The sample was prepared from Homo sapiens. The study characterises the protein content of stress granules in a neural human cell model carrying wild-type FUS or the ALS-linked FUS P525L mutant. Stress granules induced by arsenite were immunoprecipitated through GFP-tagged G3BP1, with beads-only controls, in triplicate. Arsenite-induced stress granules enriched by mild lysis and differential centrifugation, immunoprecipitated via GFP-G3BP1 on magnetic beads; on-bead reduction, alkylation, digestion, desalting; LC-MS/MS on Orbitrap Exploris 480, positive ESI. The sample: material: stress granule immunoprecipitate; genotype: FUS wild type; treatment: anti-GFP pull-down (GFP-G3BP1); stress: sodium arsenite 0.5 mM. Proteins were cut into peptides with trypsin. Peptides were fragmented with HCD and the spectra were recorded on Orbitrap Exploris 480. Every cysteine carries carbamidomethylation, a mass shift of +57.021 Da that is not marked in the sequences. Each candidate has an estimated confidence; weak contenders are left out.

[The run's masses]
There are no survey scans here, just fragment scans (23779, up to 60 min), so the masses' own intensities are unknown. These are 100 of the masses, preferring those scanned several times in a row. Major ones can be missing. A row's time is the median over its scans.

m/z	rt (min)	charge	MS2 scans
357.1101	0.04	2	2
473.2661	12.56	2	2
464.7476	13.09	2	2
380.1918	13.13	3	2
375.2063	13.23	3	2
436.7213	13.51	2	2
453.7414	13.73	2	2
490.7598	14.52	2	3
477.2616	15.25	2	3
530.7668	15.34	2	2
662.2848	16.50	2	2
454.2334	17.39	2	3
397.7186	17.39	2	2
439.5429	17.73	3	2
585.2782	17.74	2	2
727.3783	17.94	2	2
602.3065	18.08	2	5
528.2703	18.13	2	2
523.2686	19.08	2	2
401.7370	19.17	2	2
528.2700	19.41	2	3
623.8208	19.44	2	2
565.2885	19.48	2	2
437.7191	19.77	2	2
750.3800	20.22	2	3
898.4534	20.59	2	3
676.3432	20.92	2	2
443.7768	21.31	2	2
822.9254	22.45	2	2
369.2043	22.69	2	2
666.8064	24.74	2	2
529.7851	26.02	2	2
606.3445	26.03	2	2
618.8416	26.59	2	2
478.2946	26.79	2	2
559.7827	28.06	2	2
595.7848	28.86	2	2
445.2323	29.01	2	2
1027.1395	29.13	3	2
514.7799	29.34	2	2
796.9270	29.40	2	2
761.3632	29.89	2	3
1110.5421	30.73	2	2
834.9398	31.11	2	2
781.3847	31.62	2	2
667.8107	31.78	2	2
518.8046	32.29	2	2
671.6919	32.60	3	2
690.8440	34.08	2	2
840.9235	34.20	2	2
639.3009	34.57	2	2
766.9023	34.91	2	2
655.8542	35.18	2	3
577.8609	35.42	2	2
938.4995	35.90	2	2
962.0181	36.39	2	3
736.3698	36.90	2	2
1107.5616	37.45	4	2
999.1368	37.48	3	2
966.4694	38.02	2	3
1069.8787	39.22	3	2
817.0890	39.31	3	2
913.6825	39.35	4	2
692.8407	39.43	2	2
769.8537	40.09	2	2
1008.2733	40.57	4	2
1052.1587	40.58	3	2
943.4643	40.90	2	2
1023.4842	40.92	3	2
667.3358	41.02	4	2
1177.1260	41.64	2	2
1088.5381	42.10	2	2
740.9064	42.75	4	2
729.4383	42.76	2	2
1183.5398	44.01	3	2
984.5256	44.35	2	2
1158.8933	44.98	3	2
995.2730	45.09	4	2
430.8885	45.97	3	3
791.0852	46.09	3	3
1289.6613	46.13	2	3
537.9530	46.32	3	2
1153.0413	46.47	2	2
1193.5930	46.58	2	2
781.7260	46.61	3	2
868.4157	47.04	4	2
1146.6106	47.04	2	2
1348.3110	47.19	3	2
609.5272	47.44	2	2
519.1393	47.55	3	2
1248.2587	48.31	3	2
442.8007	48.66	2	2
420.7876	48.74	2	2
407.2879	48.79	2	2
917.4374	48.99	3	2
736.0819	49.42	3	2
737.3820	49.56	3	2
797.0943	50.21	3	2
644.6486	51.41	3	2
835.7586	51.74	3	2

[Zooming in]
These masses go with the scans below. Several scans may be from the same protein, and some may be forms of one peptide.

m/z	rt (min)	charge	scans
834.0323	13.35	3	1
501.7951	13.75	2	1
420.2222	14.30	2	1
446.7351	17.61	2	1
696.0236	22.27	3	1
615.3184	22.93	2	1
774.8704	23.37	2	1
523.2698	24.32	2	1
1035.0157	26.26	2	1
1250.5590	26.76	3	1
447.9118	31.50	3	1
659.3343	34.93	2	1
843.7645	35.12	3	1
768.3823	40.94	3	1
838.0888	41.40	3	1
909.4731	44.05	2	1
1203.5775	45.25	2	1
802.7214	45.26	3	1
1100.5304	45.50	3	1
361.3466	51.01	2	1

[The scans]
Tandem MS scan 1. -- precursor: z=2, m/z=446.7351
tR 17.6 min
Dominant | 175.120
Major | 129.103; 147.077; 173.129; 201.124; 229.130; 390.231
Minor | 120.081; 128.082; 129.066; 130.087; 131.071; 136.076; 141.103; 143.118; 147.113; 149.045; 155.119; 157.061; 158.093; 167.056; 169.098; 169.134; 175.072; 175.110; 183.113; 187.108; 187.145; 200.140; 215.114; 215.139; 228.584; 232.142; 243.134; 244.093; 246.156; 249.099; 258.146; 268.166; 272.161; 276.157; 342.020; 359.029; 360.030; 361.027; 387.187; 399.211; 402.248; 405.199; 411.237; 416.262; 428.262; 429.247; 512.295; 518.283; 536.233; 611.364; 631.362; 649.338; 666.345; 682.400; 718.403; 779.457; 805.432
Putative peptide: SSSLLEEK (prob. 0.99)
From: Coronin-2A (CORO2A, Q92828)
Peak annotations: y1-H2O at 129.103, a2 at 147.077, y4 at 518.283, y6 at 718.403, y1 at 147.113, y1-NH3 at 130.087, y2 at 276.157, b2 at 175.072, y5 at 631.362, y3-H2O at 387.187, y3 at 405.199, b2-H2O at 157.061, b3-H2O at 244.093, y2-H2O at 258.146, y7 at 805.432

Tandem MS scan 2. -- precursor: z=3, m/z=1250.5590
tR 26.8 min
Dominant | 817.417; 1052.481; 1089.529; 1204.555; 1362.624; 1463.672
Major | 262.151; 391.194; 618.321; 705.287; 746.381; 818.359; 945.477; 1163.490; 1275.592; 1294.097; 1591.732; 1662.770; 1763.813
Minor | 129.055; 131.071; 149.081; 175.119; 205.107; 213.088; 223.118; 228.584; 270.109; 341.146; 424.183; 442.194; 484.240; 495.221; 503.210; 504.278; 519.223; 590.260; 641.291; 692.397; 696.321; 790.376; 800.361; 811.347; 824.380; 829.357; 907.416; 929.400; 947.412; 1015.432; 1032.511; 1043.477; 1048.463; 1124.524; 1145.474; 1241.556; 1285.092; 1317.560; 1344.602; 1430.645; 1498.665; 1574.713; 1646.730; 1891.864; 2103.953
Putative peptide: MATSQADIETDPGISEPDGATAQTSADGSQAQNLESR (prob. 0.99)
From: Melanoma-associated antigen D1 (MAGED1, Q9Y5V3)
Peak annotations: y10 at 1089.529, y13 at 1362.624, y14 at 1463.672, y11 at 1204.555, y21 2+ at 1052.481, y7 at 817.417, y12 at 1275.592, b11 at 1163.490, y26 2+ at 1294.097, y5 at 618.321, y3 at 391.194, y2 at 262.151, y6 at 746.381, y15 at 1591.732, b7 at 705.287, y16 at 1662.770, y17 at 1763.813, y8 at 945.477, b9 at 947.412, y9 at 1032.511, b14 at 1430.645, y4 at 504.278, b8-H2O at 800.361, y21 at 2103.953, y21-H2O 2+ at 1043.477, b11-H2O at 1145.474, y15-NH3 at 1574.713, b6 at 590.260, y1 at 175.119, PDGA internal at 341.146, y26-H2O 2+ at 1285.092, PGISE internal at 484.240, b9-H2O at 929.400, b13 at 1317.560, DPG internal at 270.109, b10 at 1048.463, b5 at 519.223, DP internal at 213.088, b16 at 1646.730, PDGAT internal at 442.194, y19 at 1891.864

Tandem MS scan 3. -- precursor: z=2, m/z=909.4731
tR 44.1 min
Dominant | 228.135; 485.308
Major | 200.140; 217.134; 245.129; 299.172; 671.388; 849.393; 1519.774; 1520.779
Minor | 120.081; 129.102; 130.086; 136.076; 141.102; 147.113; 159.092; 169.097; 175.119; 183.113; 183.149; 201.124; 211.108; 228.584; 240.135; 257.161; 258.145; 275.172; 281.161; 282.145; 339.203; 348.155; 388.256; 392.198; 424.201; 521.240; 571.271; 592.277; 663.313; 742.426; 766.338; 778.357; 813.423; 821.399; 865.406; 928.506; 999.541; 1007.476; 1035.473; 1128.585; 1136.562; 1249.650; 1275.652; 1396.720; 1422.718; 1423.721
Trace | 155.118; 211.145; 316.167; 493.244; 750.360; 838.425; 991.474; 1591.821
Putative peptide: NLAPFFEAWAWPIQK (prob. 0.99)
From: TRPM8 channel-associated factor 1 (TCAF1, Q9Y4C2)
Peak annotations: y4 at 485.308, b2 at 228.135, a2 at 200.140, b3 at 299.172, y12 13C at 1520.779, y12 at 1519.774, y5 at 671.388, PF-CO internal at 217.134, PF internal at 245.129, PFFE internal at 521.240, y6 at 742.426, y8 at 999.541, y7 at 928.506, immonium F at 120.081, b2-NH3 at 211.108, y10 at 1275.652, PFFEA internal at 592.277, y2 at 275.172, PIQ internal at 339.203, b3-NH3 at 282.145, y9 at 1128.585, PFFEAW internal at 778.357, y2-NH3 at 258.145, y1-H2O at 129.102, y1 at 147.113, immonium W at 159.092, PFF internal at 392.198, b3-H2O at 281.161, y1-NH3 at 130.086, y2-H2O at 257.161, PI-CO internal at 183.149, AP-CO internal at 141.102, y11 13C at 1423.721, y11 at 1422.718, AP internal at 169.097, y3 at 388.256, FEA internal at 348.155, APF internal at 316.167, PI internal at 211.145

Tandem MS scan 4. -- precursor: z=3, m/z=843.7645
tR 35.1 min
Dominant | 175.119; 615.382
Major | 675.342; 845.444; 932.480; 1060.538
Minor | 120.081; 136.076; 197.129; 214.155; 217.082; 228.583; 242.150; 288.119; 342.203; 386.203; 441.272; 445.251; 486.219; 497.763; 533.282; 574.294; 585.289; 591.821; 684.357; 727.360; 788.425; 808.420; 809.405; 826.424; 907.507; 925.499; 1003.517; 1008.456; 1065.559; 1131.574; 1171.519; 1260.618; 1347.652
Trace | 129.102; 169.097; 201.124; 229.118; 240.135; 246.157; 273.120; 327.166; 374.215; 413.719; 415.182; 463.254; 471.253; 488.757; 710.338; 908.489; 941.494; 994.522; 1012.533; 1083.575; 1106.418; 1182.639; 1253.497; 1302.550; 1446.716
Putative peptide: QLPTSEAVVSAVSEAGASGITEAQAR (prob. 0.99)
From: SUN domain-containing protein 1 (SUN1, O94901)
Peak annotations: y1 at 175.119, y11 at 1060.538, y8 at 845.444, y9 at 932.480, y6 at 675.342, y12 at 1131.574, a2 at 214.155, y14 at 1347.652, y10 at 1003.517, b8 at 826.424, b2 at 242.150, b9 at 925.499, y4 at 445.251, PTSEAV internal at 585.289, y7 at 788.425, y7-NH3 2+ at 386.203, y5 at 574.294, y13 at 1260.618, b7 at 727.360, b11-H2O at 1065.559, SE internal at 217.082, b8-NH3 at 809.405, SEA internal at 288.119, b8-H2O at 808.420, PTSEA internal at 486.219, b11 at 1083.575, y2 at 246.157, y3 at 374.215, b12 at 1182.639, b10 at 1012.533, b10-H2O at 994.522, GASG internal at 273.120, b7-NH3 at 710.338, y15 at 1446.716, PTSE internal at 415.182

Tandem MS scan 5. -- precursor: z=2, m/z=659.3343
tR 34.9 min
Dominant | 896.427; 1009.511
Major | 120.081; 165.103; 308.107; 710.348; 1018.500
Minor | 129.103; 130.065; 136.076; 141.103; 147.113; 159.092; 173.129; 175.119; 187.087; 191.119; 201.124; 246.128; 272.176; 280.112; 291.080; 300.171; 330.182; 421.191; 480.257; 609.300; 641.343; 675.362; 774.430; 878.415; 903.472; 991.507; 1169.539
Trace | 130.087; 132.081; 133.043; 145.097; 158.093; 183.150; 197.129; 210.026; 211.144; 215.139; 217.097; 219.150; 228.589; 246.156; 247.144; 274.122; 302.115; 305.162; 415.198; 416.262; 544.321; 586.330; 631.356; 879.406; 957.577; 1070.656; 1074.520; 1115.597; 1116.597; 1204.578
Putative peptide: LWDEVMQAVAR (prob. 0.99)
From: TRPM8 channel-associated factor 1 (TCAF1, Q9Y4C2)
Peak annotations: y9 at 1018.500, y1 at 175.119, y6 at 675.362, immonium W at 159.092, a2 at 272.176, y8 at 903.472, y7 at 774.430, b2 at 300.171, y2 at 246.156, b3 at 415.198, y10 at 1204.578, y5 at 544.321, y1-NH3 at 158.093, y4 at 416.262

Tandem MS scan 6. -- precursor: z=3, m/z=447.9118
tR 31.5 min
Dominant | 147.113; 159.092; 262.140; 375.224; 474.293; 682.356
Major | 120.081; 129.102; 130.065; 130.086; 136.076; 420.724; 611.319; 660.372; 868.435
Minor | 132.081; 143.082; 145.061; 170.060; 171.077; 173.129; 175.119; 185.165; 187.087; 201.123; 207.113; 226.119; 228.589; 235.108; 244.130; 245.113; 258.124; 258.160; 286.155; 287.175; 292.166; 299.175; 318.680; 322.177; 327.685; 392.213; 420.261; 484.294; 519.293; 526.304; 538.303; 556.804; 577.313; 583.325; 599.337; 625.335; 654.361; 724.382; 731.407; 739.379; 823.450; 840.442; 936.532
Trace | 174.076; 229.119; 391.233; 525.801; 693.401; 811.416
Putative peptide: KVM[+15.9949]HLQDVEVK (prob. 0.90)
From: E3 ubiquitin-protein ligase TRIM4 (TRIM4, Q9C037)
Peak annotations: y3 at 375.224, y1 at 147.113, y4 at 474.293, y1-NH3 at 130.086, y1-H2O at 129.102, b7 at 868.435, y5-H2O 2+ at 286.155, a7 at 840.442

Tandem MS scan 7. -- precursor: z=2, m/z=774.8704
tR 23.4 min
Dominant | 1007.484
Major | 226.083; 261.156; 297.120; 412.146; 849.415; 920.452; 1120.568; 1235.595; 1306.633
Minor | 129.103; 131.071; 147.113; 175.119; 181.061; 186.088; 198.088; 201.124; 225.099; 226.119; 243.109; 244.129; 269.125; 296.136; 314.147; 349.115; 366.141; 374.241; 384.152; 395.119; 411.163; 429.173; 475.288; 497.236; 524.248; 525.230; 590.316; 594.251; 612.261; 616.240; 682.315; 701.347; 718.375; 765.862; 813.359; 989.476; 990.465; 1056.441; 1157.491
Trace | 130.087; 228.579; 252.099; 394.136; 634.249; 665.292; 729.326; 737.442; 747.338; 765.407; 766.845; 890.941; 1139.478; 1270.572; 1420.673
Putative peptide: QNADISAMQDTINK (prob. 0.99)
From: Neurofilament light polypeptide (NEFL, P07196)
Peak annotations: y9 at 1007.484, b4-NH3 at 412.146, y8 at 920.452, y2 at 261.156, y12 at 1306.633, b3-NH3 at 297.120, y7 at 849.415, b2-NH3 at 226.083, y10 at 1120.568, y11 at 1235.595, precursor-H2O 2+ at 765.862, b2 at 243.109, b4-H2O at 411.163, y4 at 475.288, y1-H2O at 129.103, y6 at 718.375, y5 at 590.316, b4 at 429.173, b2-H2O at 225.099, b3 at 314.147, y1 at 147.113, IS internal at 201.124, y3 at 374.241, b5-H2O at 524.248, b3-H2O at 296.136, b10-H2O at 1056.441, b5-NH3 at 525.230, y6-NH3 at 701.347, y2-NH3 at 244.129, NA internal at 186.088, b7-H2O at 682.315, y9-H2O at 989.476, b8-H2O at 813.359, b11-H2O at 1157.491, b6-NH3 at 612.261, y9-NH3 at 990.465, y13 at 1420.673, y1-NH3 at 130.087, b12-H2O at 1270.572

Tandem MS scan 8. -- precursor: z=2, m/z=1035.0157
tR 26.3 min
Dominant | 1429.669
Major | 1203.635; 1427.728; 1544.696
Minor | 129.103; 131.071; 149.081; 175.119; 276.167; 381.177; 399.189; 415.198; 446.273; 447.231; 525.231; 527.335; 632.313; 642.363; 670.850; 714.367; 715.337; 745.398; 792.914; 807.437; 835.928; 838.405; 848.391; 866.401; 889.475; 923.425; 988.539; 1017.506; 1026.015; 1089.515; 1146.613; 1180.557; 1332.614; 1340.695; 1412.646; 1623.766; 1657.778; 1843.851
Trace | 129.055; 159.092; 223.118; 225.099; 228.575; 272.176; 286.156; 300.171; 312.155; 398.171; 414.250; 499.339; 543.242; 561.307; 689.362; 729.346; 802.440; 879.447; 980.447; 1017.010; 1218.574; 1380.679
Putative peptide: [-17.0265]-QVTSSGVSHGGTVSLQDAVTR (prob. 0.99)
From: SUN domain-containing protein 1 (SUN1, O94901)
Peak annotations: y12 at 1203.635, y14 at 1427.728, y8 at 889.475, y4 at 446.273, precursor-H2O 2+ at 1026.015, y13 at 1340.695, y11 at 1146.613, y13 2+ at 670.850, b6-H2O at 525.231, y14 2+ at 714.367, y1 at 175.119, b9-H2O at 848.391, b17 at 1623.766, b9 at 866.401, y17 2+ at 835.928, b10 at 923.425, b13 at 1180.557, a9 at 838.405, y2 at 276.167, b4-H2O at 381.177, b4 at 399.189, y9 at 988.539, y6 at 689.362, y18 2+ at 879.447, y7 at 802.440, SH internal at 225.099, b3 at 312.155, b8 at 729.346, b11 at 980.447, b6 at 543.242, b15 at 1380.679

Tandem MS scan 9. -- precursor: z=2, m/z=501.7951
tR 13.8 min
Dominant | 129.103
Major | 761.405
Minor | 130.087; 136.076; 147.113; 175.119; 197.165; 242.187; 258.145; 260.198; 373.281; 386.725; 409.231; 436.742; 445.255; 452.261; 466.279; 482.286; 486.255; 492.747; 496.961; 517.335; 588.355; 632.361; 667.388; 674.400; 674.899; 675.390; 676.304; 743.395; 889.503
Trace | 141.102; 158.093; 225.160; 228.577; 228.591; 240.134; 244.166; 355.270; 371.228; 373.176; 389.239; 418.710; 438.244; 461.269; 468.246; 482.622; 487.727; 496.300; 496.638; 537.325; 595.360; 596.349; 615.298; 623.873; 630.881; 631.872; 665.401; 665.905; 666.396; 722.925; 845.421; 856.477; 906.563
Putative peptide: LKEDKLEK (prob. 0.65) / IKEDKLEK (prob. 0.30)
Mass alone cannot separate the I and L versions.
From: Protein LSM14 homolog A (LSM14A, Q8ND56) (or a close relative)
Peak annotations for the leading candidate: y1-H2O at 129.103, y6 at 761.405, y7 2+ at 445.255, y1 at 147.113, y7 at 889.503, y6-H2O at 743.395, y1-NH3 at 130.087, b2 at 242.187, y7-NH3 2+ at 436.742, y5 at 632.361, y4 at 517.335, b4 at 486.255, y2-H2O at 258.145, b7 at 856.477, b4-H2O at 468.246, y3 at 389.239, b5-H2O at 596.349, b3 at 371.228, b2-NH3 at 225.160

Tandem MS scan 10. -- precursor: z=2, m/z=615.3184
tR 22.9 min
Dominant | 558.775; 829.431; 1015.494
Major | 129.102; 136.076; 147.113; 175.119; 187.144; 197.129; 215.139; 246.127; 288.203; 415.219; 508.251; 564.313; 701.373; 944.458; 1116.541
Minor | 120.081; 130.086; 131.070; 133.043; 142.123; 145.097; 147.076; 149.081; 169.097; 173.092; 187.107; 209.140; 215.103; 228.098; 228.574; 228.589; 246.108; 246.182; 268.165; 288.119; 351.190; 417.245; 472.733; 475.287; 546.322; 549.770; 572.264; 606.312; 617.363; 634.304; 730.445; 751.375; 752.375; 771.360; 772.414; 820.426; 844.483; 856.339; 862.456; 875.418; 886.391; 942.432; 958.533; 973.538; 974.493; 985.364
Putative peptide: ITADGAHFELR (prob. 0.99)
From: Calcium homeostasis endoplasmic reticulum protein (CHERP, Q8IWX8)
Peak annotations: y9 at 1015.494, y7 at 829.431, y10 2+ at 558.775, y8 at 944.458, a2 at 187.144, y5 at 701.373, y10 at 1116.541, y2 at 288.203, y1 at 175.119, b2-H2O at 197.129, y9 2+ at 508.251, y4 at 564.313, y7 2+ at 415.219, b2 at 215.139, y8 2+ at 472.733, y5 2+ at 351.190, y6 at 772.414, y10-H2O 2+ at 549.770, TA internal at 173.092, TA-CO internal at 145.097, y3 at 417.245, precursor-H2O 2+ at 606.312, immonium F at 120.081, b3-H2O at 268.165, b9 at 942.432, TAD internal at 288.119

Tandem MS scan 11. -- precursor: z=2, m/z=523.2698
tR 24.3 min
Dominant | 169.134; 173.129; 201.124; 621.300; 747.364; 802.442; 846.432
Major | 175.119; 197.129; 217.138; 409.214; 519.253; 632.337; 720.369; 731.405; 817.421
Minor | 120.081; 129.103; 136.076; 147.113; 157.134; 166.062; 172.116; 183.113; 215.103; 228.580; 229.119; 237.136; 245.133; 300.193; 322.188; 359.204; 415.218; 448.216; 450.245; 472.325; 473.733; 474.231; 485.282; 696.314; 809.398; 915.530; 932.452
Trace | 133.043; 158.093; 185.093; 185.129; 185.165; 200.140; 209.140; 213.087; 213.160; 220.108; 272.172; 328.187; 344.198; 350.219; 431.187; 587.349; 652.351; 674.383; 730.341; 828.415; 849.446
Putative peptide: LDPVFDSPR (prob. 0.99)
From: SUN domain-containing protein 1 (SUN1, O94901)
Peak annotations: y5 at 621.300, a2 at 201.124, y7 at 817.421, y6 at 720.369, y7 2+ at 409.214, y1 at 175.119, y3 at 359.204, y4 at 474.231, immonium F at 120.081, b2 at 229.119, y8 at 932.452, y2 at 272.172, y1-NH3 at 158.093, PVF internal at 344.198

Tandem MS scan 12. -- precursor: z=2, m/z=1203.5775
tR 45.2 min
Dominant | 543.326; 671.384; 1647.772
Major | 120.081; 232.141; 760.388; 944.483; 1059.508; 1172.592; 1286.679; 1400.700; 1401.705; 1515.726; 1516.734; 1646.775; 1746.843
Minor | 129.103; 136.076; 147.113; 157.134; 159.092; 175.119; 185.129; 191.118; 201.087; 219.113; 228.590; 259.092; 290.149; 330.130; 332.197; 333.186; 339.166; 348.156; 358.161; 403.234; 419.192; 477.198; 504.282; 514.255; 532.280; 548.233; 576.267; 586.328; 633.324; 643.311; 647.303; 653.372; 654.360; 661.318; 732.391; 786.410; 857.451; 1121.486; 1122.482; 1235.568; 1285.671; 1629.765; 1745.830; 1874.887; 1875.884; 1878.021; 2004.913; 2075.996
Putative peptide: LAFAEEVMDDILDSADQPLTGR (prob. 0.99)
From: DNA-directed RNA polymerase, mitochondrial (POLRMT, O00411)
Peak annotations: y5 at 543.326, y6 at 671.384, y11 at 1172.592, y9 at 944.483, immonium F at 120.081, y10 at 1059.508, y15 at 1646.775, y16 13C at 1746.843, y13 13C at 1401.705, y14 at 1515.726, y12 13C at 1286.679, y2 at 232.141, b7 at 760.388, y13 at 1400.700, b6 at 661.318, y12 at 1285.671, y1 at 175.119, y16 at 1745.830, b2 at 185.129, y7 at 786.410, b3 at 332.197, y3 at 333.186, AEE internal at 330.130, b5 at 532.280, y8 at 857.451, FAEE internal at 477.198, AF internal at 219.113, b10 13C at 1122.482, AE internal at 201.087, FAE internal at 348.156, a6 at 633.324, EE internal at 259.092, y6-NH3 at 654.360, b10 at 1121.486, AF-CO internal at 191.118, a7 at 732.391, AFAE internal at 419.192, y17 at 1874.887, EEV internal at 358.161, b4 at 403.234, a5 at 504.282, AFA internal at 290.149, y15-NH3 at 1629.765, a2 at 157.134, b6-H2O at 643.311, y6-H2O at 653.372

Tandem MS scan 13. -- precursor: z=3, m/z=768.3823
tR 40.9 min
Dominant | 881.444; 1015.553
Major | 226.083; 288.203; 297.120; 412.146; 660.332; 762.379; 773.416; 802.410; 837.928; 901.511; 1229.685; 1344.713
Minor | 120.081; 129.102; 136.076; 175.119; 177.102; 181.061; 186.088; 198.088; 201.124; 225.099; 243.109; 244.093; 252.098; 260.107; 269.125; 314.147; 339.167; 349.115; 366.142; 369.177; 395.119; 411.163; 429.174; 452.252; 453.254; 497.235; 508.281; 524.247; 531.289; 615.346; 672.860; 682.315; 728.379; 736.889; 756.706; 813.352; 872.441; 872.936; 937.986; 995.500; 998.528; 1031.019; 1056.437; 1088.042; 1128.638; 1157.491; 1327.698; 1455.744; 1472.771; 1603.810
Against scan 7, this peptide measures about 754.40 Da heavier. Shared peaks include that scan's b2, b3 and b4. Shifted by that mass: scan 7's y1 to 901.511 (y7 here), y2 to 1015.553 (y8 here), y3 to 1128.638 (y9 here), y4 to 1229.685 (y10 here), y5 to 1344.713 (y11 here).
Putative peptide: QNADISAMQDTINKLENELR (prob. 0.99)
From: Neurofilament light polypeptide (NEFL, P07196)
Peak annotations: y15 2+ at 881.444, y8 at 1015.553, b4-NH3 at 412.146, y6 at 773.416, b2-NH3 at 226.083, y11 at 1344.713, precursor-H2O 3+ at 762.379, y5 at 660.332, b3-NH3 at 297.120, y13 2+ at 802.410, y10 at 1229.685, y14 2+ at 837.928, y2 at 288.203, y7 at 901.511, y16 2+ at 937.986, y1 at 175.119, y17 2+ at 995.500, y18 2+ at 1031.019, y9 at 1128.638, b2 at 243.109, y12 at 1472.771, y4 at 531.289, y15-NH3 2+ at 872.936, b4-H2O at 411.163, y12 2+ at 736.889, b2-H2O at 225.099, IS internal at 201.124, y12-NH3 2+ at 728.379, y10 2+ at 615.346, y13 at 1603.810, b7-H2O at 682.315, y11 2+ at 672.860, b8-H2O at 813.352, y15-H2O 2+ at 872.441, b10-H2O at 1056.437, b3 at 314.147, y8-NH3 at 998.528, y12-NH3 at 1455.744, QD internal at 244.093, MQ internal at 260.107, y8 2+ at 508.281, b11-H2O at 1157.491, b4 at 429.174, y19 2+ at 1088.042, y11-NH3 at 1327.698, NA internal at 186.088, b5-H2O at 524.247

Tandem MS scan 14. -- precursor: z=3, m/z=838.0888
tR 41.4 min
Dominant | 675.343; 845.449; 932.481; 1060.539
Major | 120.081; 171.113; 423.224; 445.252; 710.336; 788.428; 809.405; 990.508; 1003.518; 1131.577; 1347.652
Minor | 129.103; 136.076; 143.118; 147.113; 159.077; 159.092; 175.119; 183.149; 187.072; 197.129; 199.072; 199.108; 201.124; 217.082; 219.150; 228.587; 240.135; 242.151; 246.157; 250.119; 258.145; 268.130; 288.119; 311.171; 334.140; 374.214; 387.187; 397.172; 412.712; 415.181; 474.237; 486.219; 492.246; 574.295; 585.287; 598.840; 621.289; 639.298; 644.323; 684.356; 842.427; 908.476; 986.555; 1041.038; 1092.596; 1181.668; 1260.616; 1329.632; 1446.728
Compared with scan 4, the neutral mass is about 17.03 Da lighter. The peaks in common include scan 4's y8, y9, y10, y11, y12, y13, y14 and y15. Shifted by that mass: scan 4's b7 to 710.336, b8 to 809.405, b9 to 908.476.
Putative peptide: [-17.0265]-QLPTSEAVVSAVSEAGASGITEAQAR (prob. 0.99)
From: SUN domain-containing protein 1 (SUN1, O94901)
Peak annotations: y11 at 1060.539, y8 at 845.449, y9 at 932.481, y6 at 675.343, y12 at 1131.577, y14 at 1347.652, b7 at 710.336, y10 at 1003.518, y7 at 788.428, b4 at 423.224, y4 at 445.252, AV internal at 171.113, b8 at 809.405, PTSEAV internal at 585.287, y5 at 574.295, b6-H2O at 621.289, SEA internal at 288.119, y1 at 175.119, PTSEA internal at 486.219, PT internal at 199.108, y13 at 1260.616, VSA internal at 258.145, b6 at 639.298, b5-H2O at 492.246, VSA-H2O internal at 240.135, SE internal at 217.082, y2 at 246.157, b9 at 908.476, PTSE internal at 415.181, y14-H2O at 1329.632, y3 at 374.214, y15 at 1446.728, SA internal at 159.077, AV-CO internal at 143.118, SEAV internal at 387.187, a2 at 197.129, SE-H2O internal at 199.072

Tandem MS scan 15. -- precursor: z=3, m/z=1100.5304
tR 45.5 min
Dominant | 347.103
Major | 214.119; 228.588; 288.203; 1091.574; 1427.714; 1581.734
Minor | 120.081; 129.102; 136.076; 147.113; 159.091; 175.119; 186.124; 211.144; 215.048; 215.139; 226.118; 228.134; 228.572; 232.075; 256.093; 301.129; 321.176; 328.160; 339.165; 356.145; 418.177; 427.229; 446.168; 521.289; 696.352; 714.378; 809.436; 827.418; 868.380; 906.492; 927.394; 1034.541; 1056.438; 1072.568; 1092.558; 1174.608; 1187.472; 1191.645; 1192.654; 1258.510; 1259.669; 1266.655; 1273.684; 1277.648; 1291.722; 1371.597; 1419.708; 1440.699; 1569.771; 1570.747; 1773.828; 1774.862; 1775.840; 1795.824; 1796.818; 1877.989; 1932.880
Putative peptide: ACDVPEELNILIHDVPLLAMEYCSGGDLR (prob. 0.90)
From: Inhibitor of nuclear factor kappa-B kinase subunit alpha (CHUK, O15111)
Peak annotations: b3 at 347.103, y25 2+ at 1427.714, y14 at 1581.734, y2 at 288.203, b2 at 232.075, y17 at 1932.880, y11 at 1258.510, y1 at 175.119, y10 at 1187.472, immonium Y at 136.076, y8 at 927.394, y9 at 1056.438, PEELNI internal at 696.352, b4 at 446.168, y12 at 1371.597, y16 13C at 1796.818, y16 at 1795.824, PEE internal at 356.145

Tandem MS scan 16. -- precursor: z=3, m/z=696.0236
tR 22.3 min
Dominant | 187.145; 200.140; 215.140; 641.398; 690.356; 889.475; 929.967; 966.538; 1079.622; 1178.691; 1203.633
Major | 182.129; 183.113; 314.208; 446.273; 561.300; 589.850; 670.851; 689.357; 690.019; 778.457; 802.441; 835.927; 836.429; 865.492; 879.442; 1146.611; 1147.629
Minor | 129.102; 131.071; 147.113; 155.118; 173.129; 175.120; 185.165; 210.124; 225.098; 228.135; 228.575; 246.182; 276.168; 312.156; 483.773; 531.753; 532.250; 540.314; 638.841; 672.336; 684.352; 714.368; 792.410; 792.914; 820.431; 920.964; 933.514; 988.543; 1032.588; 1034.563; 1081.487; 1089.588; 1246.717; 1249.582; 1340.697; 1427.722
Relative to scan 8, the neutral mass is about 17.03 Da heavier. The peaks in common include that scan's y11, y12, y13, y13 2+, y14, y14 2+, y17 2+ and y18 2+.
Putative peptide: QVTSSGVSHGGTVSLQDAVTR (prob. 0.99)
From: SUN domain-containing protein 1 (SUN1, O94901)
Peak annotations: y8 at 889.475, a2 at 200.140, y19 2+ at 929.967, y12 at 1203.633, precursor-H2O 3+ 13C at 690.356, y6 at 689.357, y5 at 561.300, y4 at 446.273, precursor-H2O 3+ at 690.019, y18 2+ at 879.442, y7 at 802.441, y11 at 1146.611, y17 2+ 13C at 836.429, y13 2+ at 670.851, y17 2+ at 835.927, b3-NH3 at 312.156, y14 2+ at 714.368, b2 at 228.135, y9 at 988.543, b2-H2O at 210.124, y14 at 1427.722, y16 2+ 13C at 792.914, y13 at 1340.697, y1 at 175.120, b12-NH3 at 1081.487, y16 2+ at 792.410, y19-H2O 2+ at 920.964, y6-NH3 at 672.336, y2 at 276.168, y10 at 1089.588, SH internal at 225.098
Probable second peptide in the scan: TIVITSHPGQIVK, charge 2, m/z 696.92; its peaks: y1 at 147.113, b2 at 215.140, y2 at 246.182, b3 at 314.208, y6 at 641.398, y7 at 778.457, y8 at 865.492, y9 at 966.538, b10 at 1034.563, y10 at 1079.622, y11 at 1178.691, b12 at 1246.717

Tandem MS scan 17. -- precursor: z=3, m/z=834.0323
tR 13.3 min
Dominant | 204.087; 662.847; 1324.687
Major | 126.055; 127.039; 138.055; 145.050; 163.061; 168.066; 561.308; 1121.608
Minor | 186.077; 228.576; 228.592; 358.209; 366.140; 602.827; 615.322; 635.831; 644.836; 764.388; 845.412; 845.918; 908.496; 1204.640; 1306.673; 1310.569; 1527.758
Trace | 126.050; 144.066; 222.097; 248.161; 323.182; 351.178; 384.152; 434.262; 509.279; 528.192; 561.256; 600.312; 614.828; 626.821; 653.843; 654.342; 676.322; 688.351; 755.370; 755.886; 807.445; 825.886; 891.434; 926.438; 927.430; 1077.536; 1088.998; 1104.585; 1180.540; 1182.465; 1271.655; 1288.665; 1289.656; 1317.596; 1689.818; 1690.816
Putative peptide: N[+1378.4757]VTHHVSVTK (prob. 0.90)
From: SUN domain-containing protein 1 (SUN1, O94901)
Peak annotations: Y1 at 1324.687, HexNAc at 204.087, Y1 2+ at 662.847, HexNAc fragment at 138.055, Y0 at 1121.608, HexNAc-2H2O at 168.066, Y0 2+ at 561.308, HexNAc-H2O at 186.077, HexHexNAc at 366.140, Y2 2+ at 764.388, Y3 2+ 13C at 845.918, Y3 2+ at 845.412, Y2 at 1527.758, y8 at 908.496, Y3 13C at 1690.816, Hex2HexNAc at 528.192, y2 at 248.161, Y4 2+ at 926.438, y4 at 434.262, Y3 at 1689.818, b6 at 688.351, HexNAc fragment at 144.066, y7 at 807.445

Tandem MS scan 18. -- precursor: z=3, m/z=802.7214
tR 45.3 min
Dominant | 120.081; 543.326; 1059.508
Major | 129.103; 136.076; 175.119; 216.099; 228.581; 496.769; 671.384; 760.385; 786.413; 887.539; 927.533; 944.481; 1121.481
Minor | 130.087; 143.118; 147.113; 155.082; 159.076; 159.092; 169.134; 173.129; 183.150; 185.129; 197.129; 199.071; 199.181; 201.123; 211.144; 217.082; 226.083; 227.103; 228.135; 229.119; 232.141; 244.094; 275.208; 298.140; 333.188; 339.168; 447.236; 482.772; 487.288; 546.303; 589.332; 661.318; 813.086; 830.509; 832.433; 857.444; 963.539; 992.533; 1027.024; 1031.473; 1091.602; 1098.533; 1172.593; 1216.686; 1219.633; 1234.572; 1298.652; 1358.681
The same neutral mass as scan 12, in a different charge state and at about the same time. Shared peaks include that scan's y3, y5, y6, y7, y8, y9, y10 and y11.
Putative peptide: LAFAEEVMDDILDSADQPLTGR (prob. 0.99)
From: DNA-directed RNA polymerase, mitochondrial (POLRMT, O00411)
Peak annotations: immonium F at 120.081, y5 at 543.326, y10 at 1059.508, y7 at 786.413, y6 at 671.384, y9 at 944.481, y1 at 175.119, b10 at 1121.481, b7 at 760.385, y8 at 857.444, y11 at 1172.593, y2 at 232.141, y3 at 333.188, b6 at 661.318, b2 at 185.129, b11 at 1234.572

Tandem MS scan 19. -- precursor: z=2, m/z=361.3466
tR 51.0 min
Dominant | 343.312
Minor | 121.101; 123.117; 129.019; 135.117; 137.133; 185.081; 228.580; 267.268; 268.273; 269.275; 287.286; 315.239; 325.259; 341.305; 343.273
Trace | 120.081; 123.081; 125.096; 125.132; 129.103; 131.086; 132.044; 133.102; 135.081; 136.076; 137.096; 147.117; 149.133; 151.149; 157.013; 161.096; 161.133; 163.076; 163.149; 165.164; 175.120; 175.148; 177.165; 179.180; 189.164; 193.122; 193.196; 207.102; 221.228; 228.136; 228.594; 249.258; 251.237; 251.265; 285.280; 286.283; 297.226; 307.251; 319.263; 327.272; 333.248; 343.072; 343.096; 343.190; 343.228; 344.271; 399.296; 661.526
Putative peptide: no peptide assigned

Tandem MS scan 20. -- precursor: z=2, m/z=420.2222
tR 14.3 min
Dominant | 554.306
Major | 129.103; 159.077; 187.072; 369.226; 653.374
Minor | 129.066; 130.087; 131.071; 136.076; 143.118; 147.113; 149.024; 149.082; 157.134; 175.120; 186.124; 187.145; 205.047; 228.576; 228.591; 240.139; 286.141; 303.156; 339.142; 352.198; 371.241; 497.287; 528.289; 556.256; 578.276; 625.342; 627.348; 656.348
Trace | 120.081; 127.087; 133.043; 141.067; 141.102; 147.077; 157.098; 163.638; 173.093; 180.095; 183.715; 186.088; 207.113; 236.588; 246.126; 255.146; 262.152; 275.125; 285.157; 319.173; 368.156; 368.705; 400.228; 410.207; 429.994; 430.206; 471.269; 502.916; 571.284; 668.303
Putative peptide: DAVGQPPR (prob. 0.99)
From: SUN domain-containing protein 1 (SUN1, O94901)
Peak annotations: y5 at 554.306, y3 at 369.226, y6 at 653.374, b2 at 187.072, VG-CO internal at 129.103, a2 at 159.077, y1 at 175.120, b3 at 286.141, y4 at 497.287, y3-NH3 at 352.198, GQ internal at 186.088, VG internal at 157.098, y2-NH3 at 255.146, VGQ internal at 285.157

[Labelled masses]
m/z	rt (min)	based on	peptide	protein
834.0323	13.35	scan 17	N[+1378.4757]VTHHVSVTK	SUN1
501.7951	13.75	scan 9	LKEDKLEK (I or L uncertain)	LSM14A (or a close relative)
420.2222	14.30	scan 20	DAVGQPPR	SUN1
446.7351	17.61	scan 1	SSSLLEEK	CORO2A
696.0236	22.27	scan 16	QVTSSGVSHGGTVSLQDAVTR	SUN1
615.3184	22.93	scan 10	ITADGAHFELR	CHERP
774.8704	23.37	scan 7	QNADISAMQDTINK	NEFL
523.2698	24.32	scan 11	LDPVFDSPR	SUN1
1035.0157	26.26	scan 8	[-17.0265]-QVTSSGVSHGGTVSLQDAVTR	SUN1
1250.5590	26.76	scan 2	MATSQADIETDPGISEPDGATAQTSADGSQAQNLESR	MAGED1
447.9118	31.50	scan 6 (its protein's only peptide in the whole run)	KVM[+15.9949]HLQDVEVK	TRIM4 (rests on one peptide)
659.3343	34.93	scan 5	LWDEVMQAVAR	TCAF1
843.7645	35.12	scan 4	QLPTSEAVVSAVSEAGASGITEAQAR	SUN1
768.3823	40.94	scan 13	QNADISAMQDTINKLENELR	NEFL
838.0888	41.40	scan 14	[-17.0265]-QLPTSEAVVSAVSEAGASGITEAQAR	SUN1
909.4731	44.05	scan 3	NLAPFFEAWAWPIQK	TCAF1
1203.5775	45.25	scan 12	LAFAEEVMDDILDSADQPLTGR	POLRMT
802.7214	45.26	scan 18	LAFAEEVMDDILDSADQPLTGR	POLRMT
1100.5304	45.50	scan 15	ACDVPEELNILIHDVPLLAMEYCSGGDLR	CHUK
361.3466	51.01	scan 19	unknown	-

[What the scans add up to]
- Scans 3 and 5: 2 peptides of TRPM8 channel-associated factor 1 (TCAF1, Q9Y4C2). These scans cover residues 690-700 and 880-894 of its 921 residues.
- Scans 4, 8, 11, 14, 16, 17 and 20: 5 peptides of SUN domain-containing protein 1 (SUN1, O94901). These scans cover residues 42-50, 110-130, 413-420 and 561-596 of its 785 residues.
- Scans 7 and 13: 2 peptides of Neurofilament light polypeptide (NEFL, P07196). These scans cover residues 340-359 of its 543 residues.